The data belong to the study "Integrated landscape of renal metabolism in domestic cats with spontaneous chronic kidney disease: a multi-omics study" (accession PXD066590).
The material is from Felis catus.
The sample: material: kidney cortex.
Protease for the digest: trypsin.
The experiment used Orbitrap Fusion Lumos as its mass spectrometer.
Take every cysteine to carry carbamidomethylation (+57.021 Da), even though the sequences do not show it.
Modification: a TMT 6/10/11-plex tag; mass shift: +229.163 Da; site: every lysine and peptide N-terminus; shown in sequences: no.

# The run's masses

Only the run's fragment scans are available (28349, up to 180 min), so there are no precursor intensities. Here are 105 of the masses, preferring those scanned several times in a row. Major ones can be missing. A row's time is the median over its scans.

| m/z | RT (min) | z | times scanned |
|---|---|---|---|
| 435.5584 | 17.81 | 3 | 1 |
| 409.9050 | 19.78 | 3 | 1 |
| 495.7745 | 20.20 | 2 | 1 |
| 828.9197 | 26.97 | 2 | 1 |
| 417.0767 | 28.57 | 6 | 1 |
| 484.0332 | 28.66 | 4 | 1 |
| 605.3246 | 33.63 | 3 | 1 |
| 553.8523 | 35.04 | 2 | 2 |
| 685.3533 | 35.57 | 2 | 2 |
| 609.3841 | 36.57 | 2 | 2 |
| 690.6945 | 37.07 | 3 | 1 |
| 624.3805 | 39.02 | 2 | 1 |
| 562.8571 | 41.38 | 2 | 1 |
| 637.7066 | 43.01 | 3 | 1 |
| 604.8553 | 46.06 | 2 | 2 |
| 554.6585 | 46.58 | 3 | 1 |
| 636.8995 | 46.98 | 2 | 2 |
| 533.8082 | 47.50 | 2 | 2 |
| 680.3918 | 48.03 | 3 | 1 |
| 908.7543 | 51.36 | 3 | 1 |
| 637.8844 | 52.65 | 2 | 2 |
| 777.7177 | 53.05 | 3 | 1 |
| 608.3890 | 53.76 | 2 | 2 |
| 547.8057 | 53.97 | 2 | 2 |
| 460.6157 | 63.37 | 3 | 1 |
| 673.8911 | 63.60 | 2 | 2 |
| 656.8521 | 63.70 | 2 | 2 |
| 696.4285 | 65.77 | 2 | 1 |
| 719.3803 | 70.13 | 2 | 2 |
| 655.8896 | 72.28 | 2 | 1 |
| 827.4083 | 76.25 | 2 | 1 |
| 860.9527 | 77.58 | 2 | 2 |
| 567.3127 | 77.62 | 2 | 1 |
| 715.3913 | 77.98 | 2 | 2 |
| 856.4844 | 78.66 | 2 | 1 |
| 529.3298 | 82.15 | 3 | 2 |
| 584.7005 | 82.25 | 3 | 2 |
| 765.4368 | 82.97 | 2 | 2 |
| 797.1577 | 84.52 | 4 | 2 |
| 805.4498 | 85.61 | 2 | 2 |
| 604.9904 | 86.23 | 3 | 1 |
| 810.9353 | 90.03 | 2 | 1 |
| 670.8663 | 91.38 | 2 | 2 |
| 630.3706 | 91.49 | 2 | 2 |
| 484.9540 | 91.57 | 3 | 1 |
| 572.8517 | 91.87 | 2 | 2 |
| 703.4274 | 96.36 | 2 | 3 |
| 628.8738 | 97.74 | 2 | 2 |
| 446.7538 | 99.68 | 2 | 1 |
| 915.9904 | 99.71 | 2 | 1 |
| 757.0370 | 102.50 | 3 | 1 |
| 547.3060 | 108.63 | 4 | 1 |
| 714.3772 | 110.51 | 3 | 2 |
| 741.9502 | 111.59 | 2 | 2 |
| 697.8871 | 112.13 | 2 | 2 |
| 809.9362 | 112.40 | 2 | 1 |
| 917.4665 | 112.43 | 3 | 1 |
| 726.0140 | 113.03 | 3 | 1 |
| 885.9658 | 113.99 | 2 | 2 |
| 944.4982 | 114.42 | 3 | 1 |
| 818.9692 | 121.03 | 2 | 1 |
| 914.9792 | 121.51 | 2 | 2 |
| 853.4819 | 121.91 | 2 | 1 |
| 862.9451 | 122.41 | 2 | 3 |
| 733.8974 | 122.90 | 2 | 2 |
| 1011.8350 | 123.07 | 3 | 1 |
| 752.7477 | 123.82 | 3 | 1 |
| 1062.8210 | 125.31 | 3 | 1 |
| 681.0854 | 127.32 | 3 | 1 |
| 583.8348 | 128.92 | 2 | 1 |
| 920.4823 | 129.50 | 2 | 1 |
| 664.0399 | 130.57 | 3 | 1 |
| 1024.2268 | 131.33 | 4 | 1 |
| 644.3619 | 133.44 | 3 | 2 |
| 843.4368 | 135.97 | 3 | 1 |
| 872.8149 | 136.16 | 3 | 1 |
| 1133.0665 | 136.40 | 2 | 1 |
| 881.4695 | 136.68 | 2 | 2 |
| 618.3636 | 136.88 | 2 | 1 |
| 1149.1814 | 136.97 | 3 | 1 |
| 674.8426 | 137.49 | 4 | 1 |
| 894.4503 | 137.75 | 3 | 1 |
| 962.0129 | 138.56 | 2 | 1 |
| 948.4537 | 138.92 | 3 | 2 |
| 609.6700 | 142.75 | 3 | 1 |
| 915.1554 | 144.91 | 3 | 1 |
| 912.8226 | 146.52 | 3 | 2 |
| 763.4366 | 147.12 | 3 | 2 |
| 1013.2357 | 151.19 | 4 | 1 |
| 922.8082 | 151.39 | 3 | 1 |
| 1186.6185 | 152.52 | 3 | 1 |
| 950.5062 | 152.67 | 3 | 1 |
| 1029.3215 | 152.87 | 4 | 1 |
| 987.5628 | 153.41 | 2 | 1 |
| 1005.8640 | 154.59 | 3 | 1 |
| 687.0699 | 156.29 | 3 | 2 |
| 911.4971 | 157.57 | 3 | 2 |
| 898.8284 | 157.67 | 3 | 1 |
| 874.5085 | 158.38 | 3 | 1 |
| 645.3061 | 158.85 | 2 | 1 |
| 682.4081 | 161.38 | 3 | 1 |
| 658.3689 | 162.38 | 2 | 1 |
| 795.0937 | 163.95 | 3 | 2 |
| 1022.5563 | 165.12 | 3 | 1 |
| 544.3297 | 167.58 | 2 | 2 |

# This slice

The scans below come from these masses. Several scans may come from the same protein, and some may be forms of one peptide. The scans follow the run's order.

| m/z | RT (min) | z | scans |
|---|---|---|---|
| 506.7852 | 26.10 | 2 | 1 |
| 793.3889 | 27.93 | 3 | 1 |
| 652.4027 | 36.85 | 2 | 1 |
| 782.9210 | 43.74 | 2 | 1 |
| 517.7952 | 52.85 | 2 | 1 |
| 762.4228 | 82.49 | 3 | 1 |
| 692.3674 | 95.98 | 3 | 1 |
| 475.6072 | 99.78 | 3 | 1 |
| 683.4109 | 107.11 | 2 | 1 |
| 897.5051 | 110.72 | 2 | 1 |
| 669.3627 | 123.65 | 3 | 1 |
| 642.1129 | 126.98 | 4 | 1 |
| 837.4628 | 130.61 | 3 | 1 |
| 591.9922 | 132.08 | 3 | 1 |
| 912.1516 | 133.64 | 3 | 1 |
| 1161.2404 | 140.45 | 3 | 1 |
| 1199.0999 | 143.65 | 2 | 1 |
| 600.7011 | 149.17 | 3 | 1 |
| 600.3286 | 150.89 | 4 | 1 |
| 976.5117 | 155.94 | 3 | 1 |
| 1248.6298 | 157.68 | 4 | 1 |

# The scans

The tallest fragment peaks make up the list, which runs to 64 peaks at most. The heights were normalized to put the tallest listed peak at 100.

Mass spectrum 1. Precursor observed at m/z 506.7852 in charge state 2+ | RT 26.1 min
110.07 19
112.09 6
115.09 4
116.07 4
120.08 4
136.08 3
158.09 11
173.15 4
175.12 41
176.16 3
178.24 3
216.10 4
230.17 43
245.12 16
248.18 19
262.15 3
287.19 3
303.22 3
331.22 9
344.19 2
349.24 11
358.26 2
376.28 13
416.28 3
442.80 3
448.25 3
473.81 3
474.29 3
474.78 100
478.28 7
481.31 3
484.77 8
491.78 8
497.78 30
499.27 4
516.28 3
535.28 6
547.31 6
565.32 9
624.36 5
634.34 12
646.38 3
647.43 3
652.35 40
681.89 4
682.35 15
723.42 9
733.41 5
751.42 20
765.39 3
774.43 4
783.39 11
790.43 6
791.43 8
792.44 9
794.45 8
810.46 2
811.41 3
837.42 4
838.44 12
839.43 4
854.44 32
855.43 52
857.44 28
Match: TFSSVSR
ID confidence: almost certain, 99%
Assigned peaks:
* 112.09 = R-NH3 immonium
* 120.08 = F immonium
* 158.09 = y1-NH3+
* 175.12 = y1+
* 230.17 = intact tag
* 245.12 = y2-NH3+
* 262.15 = y2+
* 303.22 = a1+
* 331.22 = b1+
* 344.19 = y3-NH3+
* 448.25 = y4+
* 478.28 = b2+
* 497.78 = p-H2O++
* 535.28 = y5+
* 547.31 = b3-H2O+
* 565.32 = b3+
* 624.36 = a4+
* 634.34 = b4-H2O+
* 652.35 = b4+
* 682.35 = y6+
* 723.42 = a5+
* 733.41 = b5-H2O+
* 751.42 = b5+
* 810.46 = a6+
* 838.44 = b6+

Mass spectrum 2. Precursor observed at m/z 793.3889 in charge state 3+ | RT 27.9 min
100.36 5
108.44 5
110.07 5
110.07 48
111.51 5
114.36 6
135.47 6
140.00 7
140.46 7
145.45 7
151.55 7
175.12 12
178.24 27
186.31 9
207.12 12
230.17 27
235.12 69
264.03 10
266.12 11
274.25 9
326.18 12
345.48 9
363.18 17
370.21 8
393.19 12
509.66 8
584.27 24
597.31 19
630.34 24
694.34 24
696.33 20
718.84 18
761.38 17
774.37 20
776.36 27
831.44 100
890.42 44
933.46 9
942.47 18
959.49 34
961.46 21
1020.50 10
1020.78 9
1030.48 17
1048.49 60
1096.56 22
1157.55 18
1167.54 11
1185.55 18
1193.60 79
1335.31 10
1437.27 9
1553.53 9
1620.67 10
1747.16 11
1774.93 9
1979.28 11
Match: ANTNMEASHPHQPVLEMSR
ID confidence: almost certain, 99%
Assigned peaks:
* 110.07 = H immonium
* 175.12 = y1+
* 207.12 = int HP-CO
* 230.17 = intact tag
* 235.12 = int HP
* 266.12 = int HQ
* 363.18 = int PHQ
* 393.19 = y3+
* 584.27 = b9-H2O++
* 597.31 = y10++
* 630.34 = b4+
* 761.38 = b5+
* 774.37 = b12++
* 831.44 = y7+
* 890.42 = b6+
* 933.46 = a7+
* 942.47 = y8-NH3+
* 959.49 = y8+
* 961.46 = b7+
* 1020.50 = a8+
* 1030.48 = b8-H2O+
* 1048.49 = b8+
* 1096.56 = y9+
* 1157.55 = a9+
* 1167.54 = b9-H2O+
* 1185.55 = b9+
* 1193.60 = y10+

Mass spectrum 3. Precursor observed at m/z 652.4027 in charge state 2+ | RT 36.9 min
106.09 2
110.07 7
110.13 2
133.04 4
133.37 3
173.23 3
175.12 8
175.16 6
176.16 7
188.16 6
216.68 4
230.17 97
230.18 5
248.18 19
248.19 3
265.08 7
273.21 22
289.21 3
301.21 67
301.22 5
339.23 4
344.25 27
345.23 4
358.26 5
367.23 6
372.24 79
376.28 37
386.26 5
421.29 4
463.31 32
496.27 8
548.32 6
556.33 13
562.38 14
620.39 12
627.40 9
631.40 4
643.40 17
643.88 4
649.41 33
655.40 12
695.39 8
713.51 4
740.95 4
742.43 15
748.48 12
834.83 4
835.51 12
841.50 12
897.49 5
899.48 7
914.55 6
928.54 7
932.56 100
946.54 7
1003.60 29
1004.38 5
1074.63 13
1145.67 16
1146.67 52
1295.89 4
Match: AAPSVSVSK
ID confidence: almost certain, 99%
Assigned peaks:
* 230.17 = intact tag
* 273.21 = a1+
* 301.21 = b1+
* 344.25 = a2+
* 358.26 = y1-H2O+
* 372.24 = b2+
* 376.28 = y1+
* 463.31 = y2+
* 556.33 = b4+
* 562.38 = y3+
* 627.40 = a5+
* 631.40 = y4-H2O+
* 643.40 = p-H2O++
* 649.41 = y4+
* 655.40 = b5+
* 742.43 = b6+
* 748.48 = y5+
* 835.51 = y6+
* 841.50 = b7+
* 914.55 = y7-H2O+
* 928.54 = b8+
* 932.56 = y7+
* 1003.60 = y8+

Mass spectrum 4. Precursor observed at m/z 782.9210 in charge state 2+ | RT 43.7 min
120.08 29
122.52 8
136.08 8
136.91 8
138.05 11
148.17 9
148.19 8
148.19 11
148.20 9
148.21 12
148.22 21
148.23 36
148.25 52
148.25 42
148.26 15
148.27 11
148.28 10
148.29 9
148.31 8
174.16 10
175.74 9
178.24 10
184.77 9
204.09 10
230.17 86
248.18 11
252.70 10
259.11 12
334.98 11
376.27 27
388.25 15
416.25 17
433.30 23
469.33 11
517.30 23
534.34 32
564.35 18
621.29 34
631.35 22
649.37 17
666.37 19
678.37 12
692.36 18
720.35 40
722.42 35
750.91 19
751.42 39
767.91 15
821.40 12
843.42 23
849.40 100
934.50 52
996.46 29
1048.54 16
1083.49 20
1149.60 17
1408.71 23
Match: WTNPDGTTSK
ID confidence: almost certain, 99%
Assigned peaks:
* 230.17 = intact tag
* 376.27 = y1+
* 388.25 = a1+
* 416.25 = b1+
* 517.30 = b2+
* 564.35 = y3+
* 631.35 = b3+
* 722.42 = y5+
* 843.42 = b5+
* 934.50 = y7+
* 1048.54 = y8+
* 1149.60 = y9+

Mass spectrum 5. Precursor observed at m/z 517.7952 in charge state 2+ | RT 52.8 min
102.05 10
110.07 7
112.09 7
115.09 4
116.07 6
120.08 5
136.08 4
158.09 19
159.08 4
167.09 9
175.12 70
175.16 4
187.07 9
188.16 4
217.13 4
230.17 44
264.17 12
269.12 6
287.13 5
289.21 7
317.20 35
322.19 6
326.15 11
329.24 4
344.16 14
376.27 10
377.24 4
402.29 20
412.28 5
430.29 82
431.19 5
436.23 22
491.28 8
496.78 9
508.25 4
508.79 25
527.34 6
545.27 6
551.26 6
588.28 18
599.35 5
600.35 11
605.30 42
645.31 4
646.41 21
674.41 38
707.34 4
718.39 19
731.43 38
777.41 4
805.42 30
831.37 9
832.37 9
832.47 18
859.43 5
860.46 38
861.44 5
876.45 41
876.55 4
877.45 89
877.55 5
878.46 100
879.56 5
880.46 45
Match: SLPFGER
ID confidence: almost certain, 99%
Assigned peaks:
* 102.05 = E immonium
* 112.09 = R-NH3 immonium
* 120.08 = F immonium
* 158.09 = y1-NH3+
* 159.08 = int GE-CO
* 175.12 = y1+
* 187.07 = int GE
* 230.17 = intact tag
* 287.13 = y2-NH3+
* 289.21 = a1+
* 317.20 = b1+
* 344.16 = y3-NH3+
* 402.29 = a2+
* 412.28 = b2-H2O+
* 430.29 = b2+
* 431.19 = int PFGE
* 508.25 = y4+
* 508.79 = p-H2O++
* 527.34 = b3+
* 588.28 = y5-NH3+
* 605.30 = y5+
* 646.41 = a4+
* 674.41 = b4+
* 718.39 = y6+
* 731.43 = b5+
* 832.47 = a6+
* 860.46 = b6+

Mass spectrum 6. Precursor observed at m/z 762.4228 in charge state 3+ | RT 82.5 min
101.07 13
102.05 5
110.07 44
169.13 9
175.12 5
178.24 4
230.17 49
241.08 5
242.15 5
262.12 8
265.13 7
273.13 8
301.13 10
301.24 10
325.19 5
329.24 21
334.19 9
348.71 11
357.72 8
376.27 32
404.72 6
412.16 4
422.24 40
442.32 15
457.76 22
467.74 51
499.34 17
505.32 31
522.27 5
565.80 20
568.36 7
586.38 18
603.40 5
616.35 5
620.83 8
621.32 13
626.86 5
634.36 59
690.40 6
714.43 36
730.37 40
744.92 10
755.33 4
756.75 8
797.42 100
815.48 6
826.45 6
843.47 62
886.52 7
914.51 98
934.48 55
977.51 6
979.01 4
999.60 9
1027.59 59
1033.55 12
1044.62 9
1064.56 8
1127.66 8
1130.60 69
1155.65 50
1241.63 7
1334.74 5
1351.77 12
Match: VLGSQEALQPVHYEEK
ID confidence: almost certain, 99%
Assigned peaks:
* 101.07 = Q immonium
* 102.05 = E immonium
* 110.07 = H immonium
* 230.17 = intact tag
* 242.15 = int LQ
* 273.13 = int HY-CO
* 301.13 = int HY
* 301.24 = a1+
* 325.19 = int QPV
* 329.24 = b1+
* 334.19 = int PVH
* 376.27 = y1+
* 442.32 = b2+
* 467.74 = y5++
* 499.34 = b3+
* 505.32 = y2+
* 565.80 = y7++
* 568.36 = b4-H2O+
* 586.38 = b4+
* 616.35 = y3-H2O+
* 620.83 = y8-H2O++
* 621.32 = y8-NH3++
* 634.36 = y3+
* 714.43 = b5+
* 744.92 = b12++
* 755.33 = int PVHYEE
* 756.75 = p-NH3+++
* 797.42 = y4+
* 815.48 = a6+
* 826.45 = b13++
* 843.47 = b6+
* 886.52 = a7+
* 914.51 = b7+
* 934.48 = y5+
* 979.01 = y15++
* 999.60 = a8+
* 1027.59 = b8+
* 1033.55 = y6+
* 1127.66 = a9+
* 1130.60 = y7+
* 1155.65 = b9+
* 1241.63 = y8-NH3+
* 1334.74 = b11-NH3+
* 1351.77 = b11+

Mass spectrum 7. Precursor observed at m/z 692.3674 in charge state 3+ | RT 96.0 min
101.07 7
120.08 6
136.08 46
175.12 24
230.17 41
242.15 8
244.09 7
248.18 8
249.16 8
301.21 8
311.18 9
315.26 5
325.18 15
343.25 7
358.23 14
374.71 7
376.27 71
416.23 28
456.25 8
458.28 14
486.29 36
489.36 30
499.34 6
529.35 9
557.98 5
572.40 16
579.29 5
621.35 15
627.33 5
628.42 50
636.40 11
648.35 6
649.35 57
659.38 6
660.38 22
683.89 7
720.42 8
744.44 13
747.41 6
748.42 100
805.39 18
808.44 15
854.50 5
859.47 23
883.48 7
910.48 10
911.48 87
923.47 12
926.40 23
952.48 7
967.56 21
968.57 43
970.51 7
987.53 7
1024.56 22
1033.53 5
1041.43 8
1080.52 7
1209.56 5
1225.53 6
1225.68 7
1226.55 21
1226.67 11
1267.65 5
Match: QQYVYLQDGDM(+15.99)IK
ID confidence: almost certain, 99%
Assigned peaks:
* 101.07 = Q immonium
* 136.08 = Y immonium
* 230.17 = intact tag
* 242.15 = int LQ
* 244.09 = int QD
* 358.23 = b1+
* 376.27 = y1+
* 486.29 = b2+
* 489.36 = y2+
* 572.40 = y3-CH4SO+
* 636.40 = y3+
* 649.35 = b3+
* 720.42 = a4+
* 744.44 = y5-CH4SO+
* 748.42 = b4+
* 808.44 = y5+
* 859.47 = y6-CH4SO+
* 883.48 = a5+
* 911.48 = b5+
* 923.47 = y6+
* 987.53 = y7-CH4SO+
* 1024.56 = b6+
* 1033.53 = y7-H2O+
* 1267.65 = b8+

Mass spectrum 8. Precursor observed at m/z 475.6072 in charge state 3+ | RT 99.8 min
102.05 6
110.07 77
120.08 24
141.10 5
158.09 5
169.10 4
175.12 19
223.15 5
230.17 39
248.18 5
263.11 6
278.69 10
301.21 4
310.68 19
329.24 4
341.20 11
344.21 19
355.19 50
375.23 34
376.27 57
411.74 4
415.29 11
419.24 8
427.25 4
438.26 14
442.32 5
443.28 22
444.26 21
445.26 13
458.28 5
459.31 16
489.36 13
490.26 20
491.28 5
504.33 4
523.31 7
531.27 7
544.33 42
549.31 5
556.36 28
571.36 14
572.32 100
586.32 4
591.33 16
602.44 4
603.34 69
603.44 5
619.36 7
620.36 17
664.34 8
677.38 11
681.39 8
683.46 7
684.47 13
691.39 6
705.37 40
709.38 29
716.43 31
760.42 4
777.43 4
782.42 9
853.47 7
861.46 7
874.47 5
Match: NVEHILDSLR
ID confidence: almost certain, 99%
Assigned peaks:
* 102.05 = E immonium
* 110.07 = H immonium
* 158.09 = y1-NH3+
* 175.12 = y1+
* 230.17 = intact tag
* 344.21 = b1+
* 355.19 = b4++
* 375.23 = y3+
* 411.74 = b5++
* 415.29 = a2+
* 427.25 = y7++
* 443.28 = b2+
* 490.26 = y4+
* 544.33 = a3+
* 572.32 = b3+
* 586.32 = y5-NH3+
* 603.34 = y5+
* 681.39 = a4+
* 709.38 = b4+
* 716.43 = y6+

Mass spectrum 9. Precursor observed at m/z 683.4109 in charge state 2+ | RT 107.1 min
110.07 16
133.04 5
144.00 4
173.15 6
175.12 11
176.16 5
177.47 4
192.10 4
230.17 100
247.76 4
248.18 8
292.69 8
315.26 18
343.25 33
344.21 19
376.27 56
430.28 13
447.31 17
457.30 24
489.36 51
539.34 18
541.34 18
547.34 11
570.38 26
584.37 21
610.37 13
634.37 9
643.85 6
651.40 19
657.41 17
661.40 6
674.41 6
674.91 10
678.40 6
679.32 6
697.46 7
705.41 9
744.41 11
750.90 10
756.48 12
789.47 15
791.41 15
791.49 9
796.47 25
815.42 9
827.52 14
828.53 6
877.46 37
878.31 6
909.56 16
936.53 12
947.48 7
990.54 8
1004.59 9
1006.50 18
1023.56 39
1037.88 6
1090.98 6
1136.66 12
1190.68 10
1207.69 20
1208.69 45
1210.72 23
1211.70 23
Match: ISFGAGDLK
ID confidence: almost certain, 99%
Assigned peaks:
* 230.17 = intact tag
* 315.26 = a1+
* 343.25 = b1+
* 376.27 = y1+
* 430.28 = b2+
* 489.36 = y2+
* 634.37 = b4+
* 661.40 = y4+
* 705.41 = b5+
* 789.47 = y6+
* 877.46 = b7+
* 936.53 = y7+
* 990.54 = b8+
* 1023.56 = y8+

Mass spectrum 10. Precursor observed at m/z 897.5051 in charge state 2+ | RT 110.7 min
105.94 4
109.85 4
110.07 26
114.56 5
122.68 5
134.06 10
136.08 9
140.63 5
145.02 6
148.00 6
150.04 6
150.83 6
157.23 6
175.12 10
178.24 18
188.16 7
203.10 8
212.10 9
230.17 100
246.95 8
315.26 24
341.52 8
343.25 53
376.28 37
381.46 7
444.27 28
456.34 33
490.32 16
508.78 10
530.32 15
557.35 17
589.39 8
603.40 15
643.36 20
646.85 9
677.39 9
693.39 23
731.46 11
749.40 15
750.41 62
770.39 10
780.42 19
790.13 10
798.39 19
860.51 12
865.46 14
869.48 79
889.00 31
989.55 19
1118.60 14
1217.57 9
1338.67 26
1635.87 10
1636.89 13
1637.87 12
Match: LIFQEEESVNK
ID confidence: almost certain, 99%
Assigned peaks:
* 230.17 = intact tag
* 315.26 = a1+
* 343.25 = b1+
* 376.28 = y1+
* 456.34 = b2+
* 490.32 = y2+
* 589.39 = y3+
* 603.40 = b3+
* 731.46 = b4+
* 860.51 = b5+
* 889.00 = p-NH3++
* 989.55 = b6+
* 1118.60 = b7+
* 1338.67 = y9+

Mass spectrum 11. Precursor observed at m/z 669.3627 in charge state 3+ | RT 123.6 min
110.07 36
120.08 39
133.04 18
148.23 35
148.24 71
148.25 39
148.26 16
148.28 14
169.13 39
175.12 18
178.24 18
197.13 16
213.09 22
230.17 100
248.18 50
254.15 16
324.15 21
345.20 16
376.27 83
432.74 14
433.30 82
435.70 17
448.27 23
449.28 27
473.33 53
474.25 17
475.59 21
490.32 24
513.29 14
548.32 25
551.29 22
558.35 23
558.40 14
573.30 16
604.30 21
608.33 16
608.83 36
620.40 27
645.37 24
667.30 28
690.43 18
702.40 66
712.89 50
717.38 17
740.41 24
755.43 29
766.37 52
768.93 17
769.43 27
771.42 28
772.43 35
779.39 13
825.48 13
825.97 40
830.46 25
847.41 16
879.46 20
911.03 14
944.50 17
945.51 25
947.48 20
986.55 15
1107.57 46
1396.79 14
Match: MNEILNLPACENK selected as M+2
ID confidence: highly likely, 90%
Assigned peaks:
* 133.04 = C(cam) immonium
* 230.17 = intact tag
* 376.27 = y1+
* 474.25 = y6++
* 490.32 = y2+
* 604.30 = b3+
* 717.38 = b4+
* 779.39 = y4+
* 830.46 = b5+
* 944.50 = b6+
* 945.51 = b6+ iso1
* 947.48 = y6+
Further peaks fit a co-eluting peptide: NYCVILDPVGPDGK (3+, m/z 669.03): y2+ 433.30, y3+ 548.32, y4+ 645.37, b3+ 667.30, y5+ 702.40, b4+ 766.37, b5+ 879.46, b7+ 1107.57

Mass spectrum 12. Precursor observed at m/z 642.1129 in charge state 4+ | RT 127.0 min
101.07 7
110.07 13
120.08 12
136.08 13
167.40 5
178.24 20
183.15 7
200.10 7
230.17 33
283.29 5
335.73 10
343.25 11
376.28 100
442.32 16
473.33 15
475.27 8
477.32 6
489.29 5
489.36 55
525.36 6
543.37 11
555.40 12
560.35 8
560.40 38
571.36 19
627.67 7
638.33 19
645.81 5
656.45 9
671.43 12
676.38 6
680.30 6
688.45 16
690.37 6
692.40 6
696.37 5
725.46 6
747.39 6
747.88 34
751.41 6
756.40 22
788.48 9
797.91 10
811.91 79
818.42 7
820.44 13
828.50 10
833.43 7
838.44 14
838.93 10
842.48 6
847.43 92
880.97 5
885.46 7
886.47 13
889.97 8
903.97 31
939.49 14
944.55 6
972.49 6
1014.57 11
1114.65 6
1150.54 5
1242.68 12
Match: IVITGDADIDHDQALAQAIK
ID confidence: almost certain, 99%
Assigned peaks:
* 101.07 = Q immonium
* 110.07 = H immonium
* 200.10 = int QA
* 230.17 = intact tag
* 343.25 = b1+
* 376.28 = y1+
* 442.32 = b2+
* 489.36 = y2+
* 543.37 = y3-NH3+
* 555.40 = b3+
* 560.40 = y3+
* 656.45 = b4+
* 671.43 = y4-NH3+
* 688.45 = y4+
* 690.37 = b11++
* 747.88 = b12++
* 811.91 = b13++
* 828.50 = b6+
* 847.43 = b14++
* 903.97 = b15++
* 939.49 = b16++
* 1014.57 = b8+
* 1242.68 = b10+

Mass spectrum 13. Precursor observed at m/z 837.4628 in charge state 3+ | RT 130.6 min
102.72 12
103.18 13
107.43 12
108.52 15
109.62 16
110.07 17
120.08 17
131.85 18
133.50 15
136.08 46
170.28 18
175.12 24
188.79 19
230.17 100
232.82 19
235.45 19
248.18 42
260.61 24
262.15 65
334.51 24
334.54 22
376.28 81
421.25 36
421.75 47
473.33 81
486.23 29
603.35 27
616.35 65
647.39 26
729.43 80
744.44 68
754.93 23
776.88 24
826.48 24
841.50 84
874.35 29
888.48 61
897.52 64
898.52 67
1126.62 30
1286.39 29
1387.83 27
Match: SGLELPAPGPFSPTSPPSSPK selected as M+2
ID confidence: almost certain, 99%
Assigned peaks:
* 120.08 = F immonium
* 230.17 = intact tag
* 376.28 = y1+
* 421.25 = y6++
* 421.75 = y6++ iso1
* 473.33 = y2+
* 486.23 = int PGPFS
* 616.35 = b4+
* 647.39 = y4+
* 729.43 = b5+
* 744.44 = y5+
* 826.48 = b6+
* 841.50 = y6+
* 897.52 = b7+
* 898.52 = b7+ iso1
* 1126.62 = y9+

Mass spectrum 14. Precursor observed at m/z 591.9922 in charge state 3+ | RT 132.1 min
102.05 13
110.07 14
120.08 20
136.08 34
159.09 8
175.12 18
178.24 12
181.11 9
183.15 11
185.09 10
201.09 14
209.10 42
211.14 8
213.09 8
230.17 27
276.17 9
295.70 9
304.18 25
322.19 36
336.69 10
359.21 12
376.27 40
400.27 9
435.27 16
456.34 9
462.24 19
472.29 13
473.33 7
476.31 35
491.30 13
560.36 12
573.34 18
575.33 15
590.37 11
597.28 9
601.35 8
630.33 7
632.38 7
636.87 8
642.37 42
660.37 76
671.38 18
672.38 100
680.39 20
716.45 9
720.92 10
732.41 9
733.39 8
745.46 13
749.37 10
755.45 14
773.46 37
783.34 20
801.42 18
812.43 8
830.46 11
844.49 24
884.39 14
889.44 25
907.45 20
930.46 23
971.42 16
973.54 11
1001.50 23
Match: ELTSIAEEPLWTR
ID confidence: almost certain, 99%
Assigned peaks:
* 102.05 = E immonium
* 159.09 = W immonium
* 175.12 = y1+
* 183.15 = int PL-CO
* 201.09 = int AE
* 211.14 = int PL
* 230.17 = intact tag
* 276.17 = y2+
* 336.69 = y5++
* 359.21 = b1+
* 462.24 = y3+
* 472.29 = b2+
* 573.34 = b3+
* 575.33 = y4+
* 632.38 = a4+
* 642.37 = b4-H2O+
* 660.37 = b4+
* 672.38 = y5+
* 745.46 = a5+
* 755.45 = b5-H2O+
* 773.46 = b5+
* 801.42 = y6+
* 844.49 = b6+
* 930.46 = y7+
* 973.54 = b7+
* 1001.50 = y8+

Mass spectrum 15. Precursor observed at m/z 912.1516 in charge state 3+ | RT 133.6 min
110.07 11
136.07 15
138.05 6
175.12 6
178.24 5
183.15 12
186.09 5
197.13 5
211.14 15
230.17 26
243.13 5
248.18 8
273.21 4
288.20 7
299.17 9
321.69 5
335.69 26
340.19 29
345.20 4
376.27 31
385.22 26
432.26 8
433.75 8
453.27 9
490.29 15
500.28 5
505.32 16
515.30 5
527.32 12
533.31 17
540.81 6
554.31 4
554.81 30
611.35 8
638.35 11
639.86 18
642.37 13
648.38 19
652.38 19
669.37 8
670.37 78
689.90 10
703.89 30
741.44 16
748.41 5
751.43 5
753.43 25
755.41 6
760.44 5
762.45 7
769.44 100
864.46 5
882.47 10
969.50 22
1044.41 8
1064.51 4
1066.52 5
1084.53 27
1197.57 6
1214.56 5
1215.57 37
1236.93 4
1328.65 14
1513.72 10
Match: TTTHVPLELGQIMDSETFEK
ID confidence: almost certain, 99%
Assigned peaks:
* 110.07 = H immonium
* 183.15 = int PL-CO
* 186.09 = int GQ
* 197.13 = int VP
* 211.14 = int PL
* 230.17 = intact tag
* 243.13 = int LE
* 299.17 = int LGQ
* 335.69 = b4++
* 340.19 = int PLE
* 376.27 = y1+
* 385.22 = b5++
* 432.26 = b2+
* 433.75 = b6++
* 453.27 = int PLEL
* 490.29 = b7++
* 505.32 = y2+
* 515.30 = b3-H2O+
* 533.31 = b3+
* 554.81 = b8++
* 611.35 = b9++
* 638.35 = int PLELGQ
* 639.86 = b10++
* 642.37 = a4+
* 652.38 = y3+
* 670.37 = b4+
* 703.89 = b11++
* 741.44 = a5+
* 751.43 = b5-H2O+
* 753.43 = y4+
* 760.44 = b12++
* 769.44 = b5+
* 864.46 = y5-H2O+
* 882.47 = y5+
* 969.50 = y6+
* 1066.52 = y7-H2O+
* 1084.53 = y7+
* 1197.57 = y8-H2O+
* 1215.57 = y8+
* 1328.65 = y9+
* 1513.72 = y11+

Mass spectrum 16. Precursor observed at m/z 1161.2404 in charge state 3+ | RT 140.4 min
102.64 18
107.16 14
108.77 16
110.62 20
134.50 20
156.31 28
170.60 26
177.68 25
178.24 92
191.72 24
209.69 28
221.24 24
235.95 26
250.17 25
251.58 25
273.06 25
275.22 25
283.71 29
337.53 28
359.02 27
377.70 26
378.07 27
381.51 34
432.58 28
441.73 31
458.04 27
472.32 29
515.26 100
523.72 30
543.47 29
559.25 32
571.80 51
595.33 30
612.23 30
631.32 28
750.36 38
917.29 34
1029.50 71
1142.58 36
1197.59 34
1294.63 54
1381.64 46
Match: DPQTTQELLTTLQDASESPGENCQHLLAR
ID confidence: about even, 60%
Also possible: none of these [about even, 40%]
Assigned peaks:
* 472.32 = y4+
* 1029.50 = b7+
* 1142.58 = b8+
* 1197.59 = y10+
* 1294.63 = y11+
* 1381.64 = y12+

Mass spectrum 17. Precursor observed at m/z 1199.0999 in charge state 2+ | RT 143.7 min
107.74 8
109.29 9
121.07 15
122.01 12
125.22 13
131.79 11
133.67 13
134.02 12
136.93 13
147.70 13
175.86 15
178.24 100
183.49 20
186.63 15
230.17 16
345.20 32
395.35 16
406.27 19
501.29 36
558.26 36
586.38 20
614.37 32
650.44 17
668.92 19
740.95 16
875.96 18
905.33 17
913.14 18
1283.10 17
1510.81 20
Match: DVGLPLCQALVEAEN(+0.98)GNPDR
ID confidence: about even, 60%
Also possible: none of these [about even, 40%]
Assigned peaks:
* 230.17 = intact tag
* 345.20 = b1+
* 501.29 = b3+
* 558.26 = y5+
* 586.38 = a4+
* 614.37 = b4+

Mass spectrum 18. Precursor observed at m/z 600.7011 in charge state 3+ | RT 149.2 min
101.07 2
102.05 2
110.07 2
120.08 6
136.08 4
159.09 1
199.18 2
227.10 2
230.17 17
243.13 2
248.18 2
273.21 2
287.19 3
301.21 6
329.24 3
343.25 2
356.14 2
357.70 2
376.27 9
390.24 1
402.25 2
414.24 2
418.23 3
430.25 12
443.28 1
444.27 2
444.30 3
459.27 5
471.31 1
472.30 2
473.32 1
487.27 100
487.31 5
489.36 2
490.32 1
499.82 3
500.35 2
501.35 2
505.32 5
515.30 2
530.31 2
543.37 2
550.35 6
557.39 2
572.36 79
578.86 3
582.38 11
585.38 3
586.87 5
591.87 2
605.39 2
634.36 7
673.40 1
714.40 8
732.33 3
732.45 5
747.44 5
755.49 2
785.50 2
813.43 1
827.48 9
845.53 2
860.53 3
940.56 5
Match: DQQILLLLEEK
ID confidence: highly likely, 90%
Assigned peaks:
* 101.07 = Q immonium
* 102.05 = E immonium
* 230.17 = intact tag
* 376.27 = y1+
* 443.28 = y9+++
* 487.31 = y6++
* 505.32 = y2+
* 634.36 = y3+
* 714.40 = b4+
* 747.44 = y4+
* 827.48 = b5+
* 860.53 = y5+
* 940.56 = b6+

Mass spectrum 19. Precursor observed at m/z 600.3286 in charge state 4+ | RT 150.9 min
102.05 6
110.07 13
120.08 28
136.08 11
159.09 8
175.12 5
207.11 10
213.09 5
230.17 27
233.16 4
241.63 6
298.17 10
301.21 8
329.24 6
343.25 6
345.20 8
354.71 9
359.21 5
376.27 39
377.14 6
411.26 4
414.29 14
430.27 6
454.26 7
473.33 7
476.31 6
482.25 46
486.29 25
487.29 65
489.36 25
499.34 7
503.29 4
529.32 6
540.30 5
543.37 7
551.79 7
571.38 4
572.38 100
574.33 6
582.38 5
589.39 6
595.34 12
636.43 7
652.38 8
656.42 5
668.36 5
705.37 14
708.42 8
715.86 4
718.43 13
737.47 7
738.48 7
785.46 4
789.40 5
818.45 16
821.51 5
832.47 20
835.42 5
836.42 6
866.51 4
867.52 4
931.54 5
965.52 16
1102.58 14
Match: DHILLFNDVHFLMASLGAR
ID confidence: almost certain, 99%
Assigned peaks:
* 110.07 = H immonium
* 120.08 = F immonium
* 175.12 = y1+
* 230.17 = intact tag
* 241.63 = b2++
* 298.17 = b3++
* 345.20 = b1+
* 354.71 = b4++
* 377.14 = int FND
* 411.26 = b5++
* 454.26 = a2+
* 482.25 = b2+
* 503.29 = y5+
* 551.79 = y10++
* 574.33 = y6+
* 595.34 = b3+
* 705.37 = y7+
* 708.42 = b4+
* 715.86 = y13++
* 789.40 = y14++
* 818.45 = y8+
* 821.51 = b5+
* 965.52 = y9+
* 1102.58 = y10+

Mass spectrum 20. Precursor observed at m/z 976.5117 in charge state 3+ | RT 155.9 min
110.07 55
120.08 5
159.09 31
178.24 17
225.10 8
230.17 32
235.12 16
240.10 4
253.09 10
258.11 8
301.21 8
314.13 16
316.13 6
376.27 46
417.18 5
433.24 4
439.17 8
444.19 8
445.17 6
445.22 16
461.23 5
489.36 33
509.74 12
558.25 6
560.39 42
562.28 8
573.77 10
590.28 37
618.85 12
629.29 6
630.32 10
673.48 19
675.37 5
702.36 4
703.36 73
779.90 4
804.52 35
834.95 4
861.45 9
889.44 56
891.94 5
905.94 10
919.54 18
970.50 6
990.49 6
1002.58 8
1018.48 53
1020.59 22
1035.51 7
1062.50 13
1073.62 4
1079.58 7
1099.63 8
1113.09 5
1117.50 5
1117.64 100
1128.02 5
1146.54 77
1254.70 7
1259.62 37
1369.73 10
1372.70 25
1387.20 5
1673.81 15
Match: ACELWEQILWDHPTDMLALK
ID confidence: almost certain, 99%
Assigned peaks:
* 110.07 = H immonium
* 159.09 = W immonium
* 225.10 = int DH-CO
* 230.17 = intact tag
* 235.12 = int HP
* 240.10 = int EQ-H2O
* 253.09 = int DH
* 258.11 = int EQ
* 301.21 = b1+
* 314.13 = int PTD
* 316.13 = int WE
* 376.27 = y1+
* 433.24 = a2+
* 439.17 = int WDH
* 444.19 = int WEQ
* 445.17 = int PTDM
* 461.23 = b2+
* 489.36 = y2+
* 558.25 = int ELWE
* 560.39 = y3+
* 562.28 = a3+
* 590.28 = b3+
* 618.85 = y9-H2O++
* 629.29 = int PTDMLA
* 673.48 = y4+
* 675.37 = a4+
* 703.36 = b4+
* 804.52 = y5+
* 834.95 = y12++
* 861.45 = a5+
* 889.44 = b5+
* 905.94 = b12++
* 919.54 = y6+
* 970.50 = p-H2O+++
* 990.49 = a6+
* 1002.58 = y7-H2O+
* 1018.48 = b6+
* 1020.59 = y7+
* 1062.50 = b15++
* 1099.63 = y8-H2O+
* 1113.09 = y16++
* 1117.64 = y8+
* 1128.02 = b16++
* 1146.54 = b7+
* 1254.70 = y9+
* 1259.62 = b8+
* 1369.73 = y10+
* 1372.70 = b9+
* 1673.81 = b11+

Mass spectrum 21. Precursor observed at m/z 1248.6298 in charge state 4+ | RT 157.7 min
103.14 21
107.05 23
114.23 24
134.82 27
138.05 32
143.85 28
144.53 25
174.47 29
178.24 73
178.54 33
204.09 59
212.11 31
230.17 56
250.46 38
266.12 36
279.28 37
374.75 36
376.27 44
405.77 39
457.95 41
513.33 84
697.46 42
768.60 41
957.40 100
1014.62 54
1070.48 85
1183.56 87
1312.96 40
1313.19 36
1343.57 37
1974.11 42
Match: DYCGTMIIEGEEAPIAYTLDDTKPDGNYAAIMGFILAHK
ID confidence: about even, 60%
Also possible: none of these [about even, 40%]
Assigned peaks:
* 230.17 = intact tag
* 376.27 = y1+
* 405.77 = y5++
* 513.33 = y2+
* 697.46 = y4+
* 957.40 = b6+
* 1014.62 = y7+
* 1070.48 = b7+
* 1183.56 = b8+

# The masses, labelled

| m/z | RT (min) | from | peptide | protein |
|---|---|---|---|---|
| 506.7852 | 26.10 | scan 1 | TFSSVSR | LRBA |
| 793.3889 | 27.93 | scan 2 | ANTNMEASHPHQPVLEMSR | LRBA |
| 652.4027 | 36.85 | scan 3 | AAPSVSVSK | LRBA |
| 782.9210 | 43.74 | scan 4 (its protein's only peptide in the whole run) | WTNPDGTTSK | TNS2 (rests on one peptide) |
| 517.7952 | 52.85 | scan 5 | SLPFGER | DPP7 |
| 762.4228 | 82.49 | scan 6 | VLGSQEALQPVHYEEK | MAOB |
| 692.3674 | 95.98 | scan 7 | QQYVYLQDGDM(+15.99)IK | LACTB2 |
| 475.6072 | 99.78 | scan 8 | NVEHILDSLR | NADK2 |
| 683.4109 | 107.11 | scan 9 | ISFGAGDLK | DPP7 |
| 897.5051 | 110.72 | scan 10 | LIFQEEESVNK | LRBA |
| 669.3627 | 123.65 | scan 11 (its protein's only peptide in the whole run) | MNEILNLPACENK selected as M+2 | PTPRC (rests on one peptide) |
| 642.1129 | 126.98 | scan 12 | IVITGDADIDHDQALAQAIK | EPB41L3 |
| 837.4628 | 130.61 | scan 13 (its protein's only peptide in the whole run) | SGLELPAPGPFSPTSPPSSPK selected as M+2 | TNS2 (rests on one peptide) |
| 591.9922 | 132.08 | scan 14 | ELTSIAEEPLWTR | SLC5A9 |
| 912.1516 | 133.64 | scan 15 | TTTHVPLELGQIMDSETFEK | ZMPSTE24 |
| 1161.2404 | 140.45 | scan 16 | DPQTTQELLTTLQDASESPGENCQHLLAR (uncertain) | TTC38, if the peptide is right |
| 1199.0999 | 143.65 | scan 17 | DVGLPLCQALVEAEN(+0.98)GNPDR (uncertain) | TTC38, if the peptide is right |
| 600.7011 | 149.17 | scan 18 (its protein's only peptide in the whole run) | DQQILLLLEEK | AKAP13 (rests on one peptide) |
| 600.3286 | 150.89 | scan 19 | DHILLFNDVHFLMASLGAR | TTC38 |
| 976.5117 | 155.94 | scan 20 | ACELWEQILWDHPTDMLALK | TTC38 |
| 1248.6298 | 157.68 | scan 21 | DYCGTMIIEGEEAPIAYTLDDTKPDGNYAAIMGFILAHK (uncertain) | MAOB, if the peptide is right |

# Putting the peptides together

- Scans 1, 2, 3 and 10: 4 peptides of LPS responsive beige-like anchor protein (LRBA, A0ABI7YHW0). These scans cover residues 1150-1160, 1258-1276, 1668-1676 and 2342-2348 of its 2871 residues.
- Scans 4 and 13: 2 peptides of Tensin 2 (TNS2, A0ABI8AMF4). These scans cover residues 1079-1099 and 1470-1479 of its 1524 residues.
- Scans 5 and 9: 2 peptides of Dipeptidyl peptidase 7 (DPP7, A0ABI7YSY0). These scans cover residues 118-124 and 402-410 of its 519 residues.
- Scans 19 and 20: 2 peptides of Tetratricopeptide repeat protein 38 (TTC38, A0ABI8A2M0). These scans cover residues 127-146 and 286-304 of its 429 residues. Scans 16 and 17 may belong here too.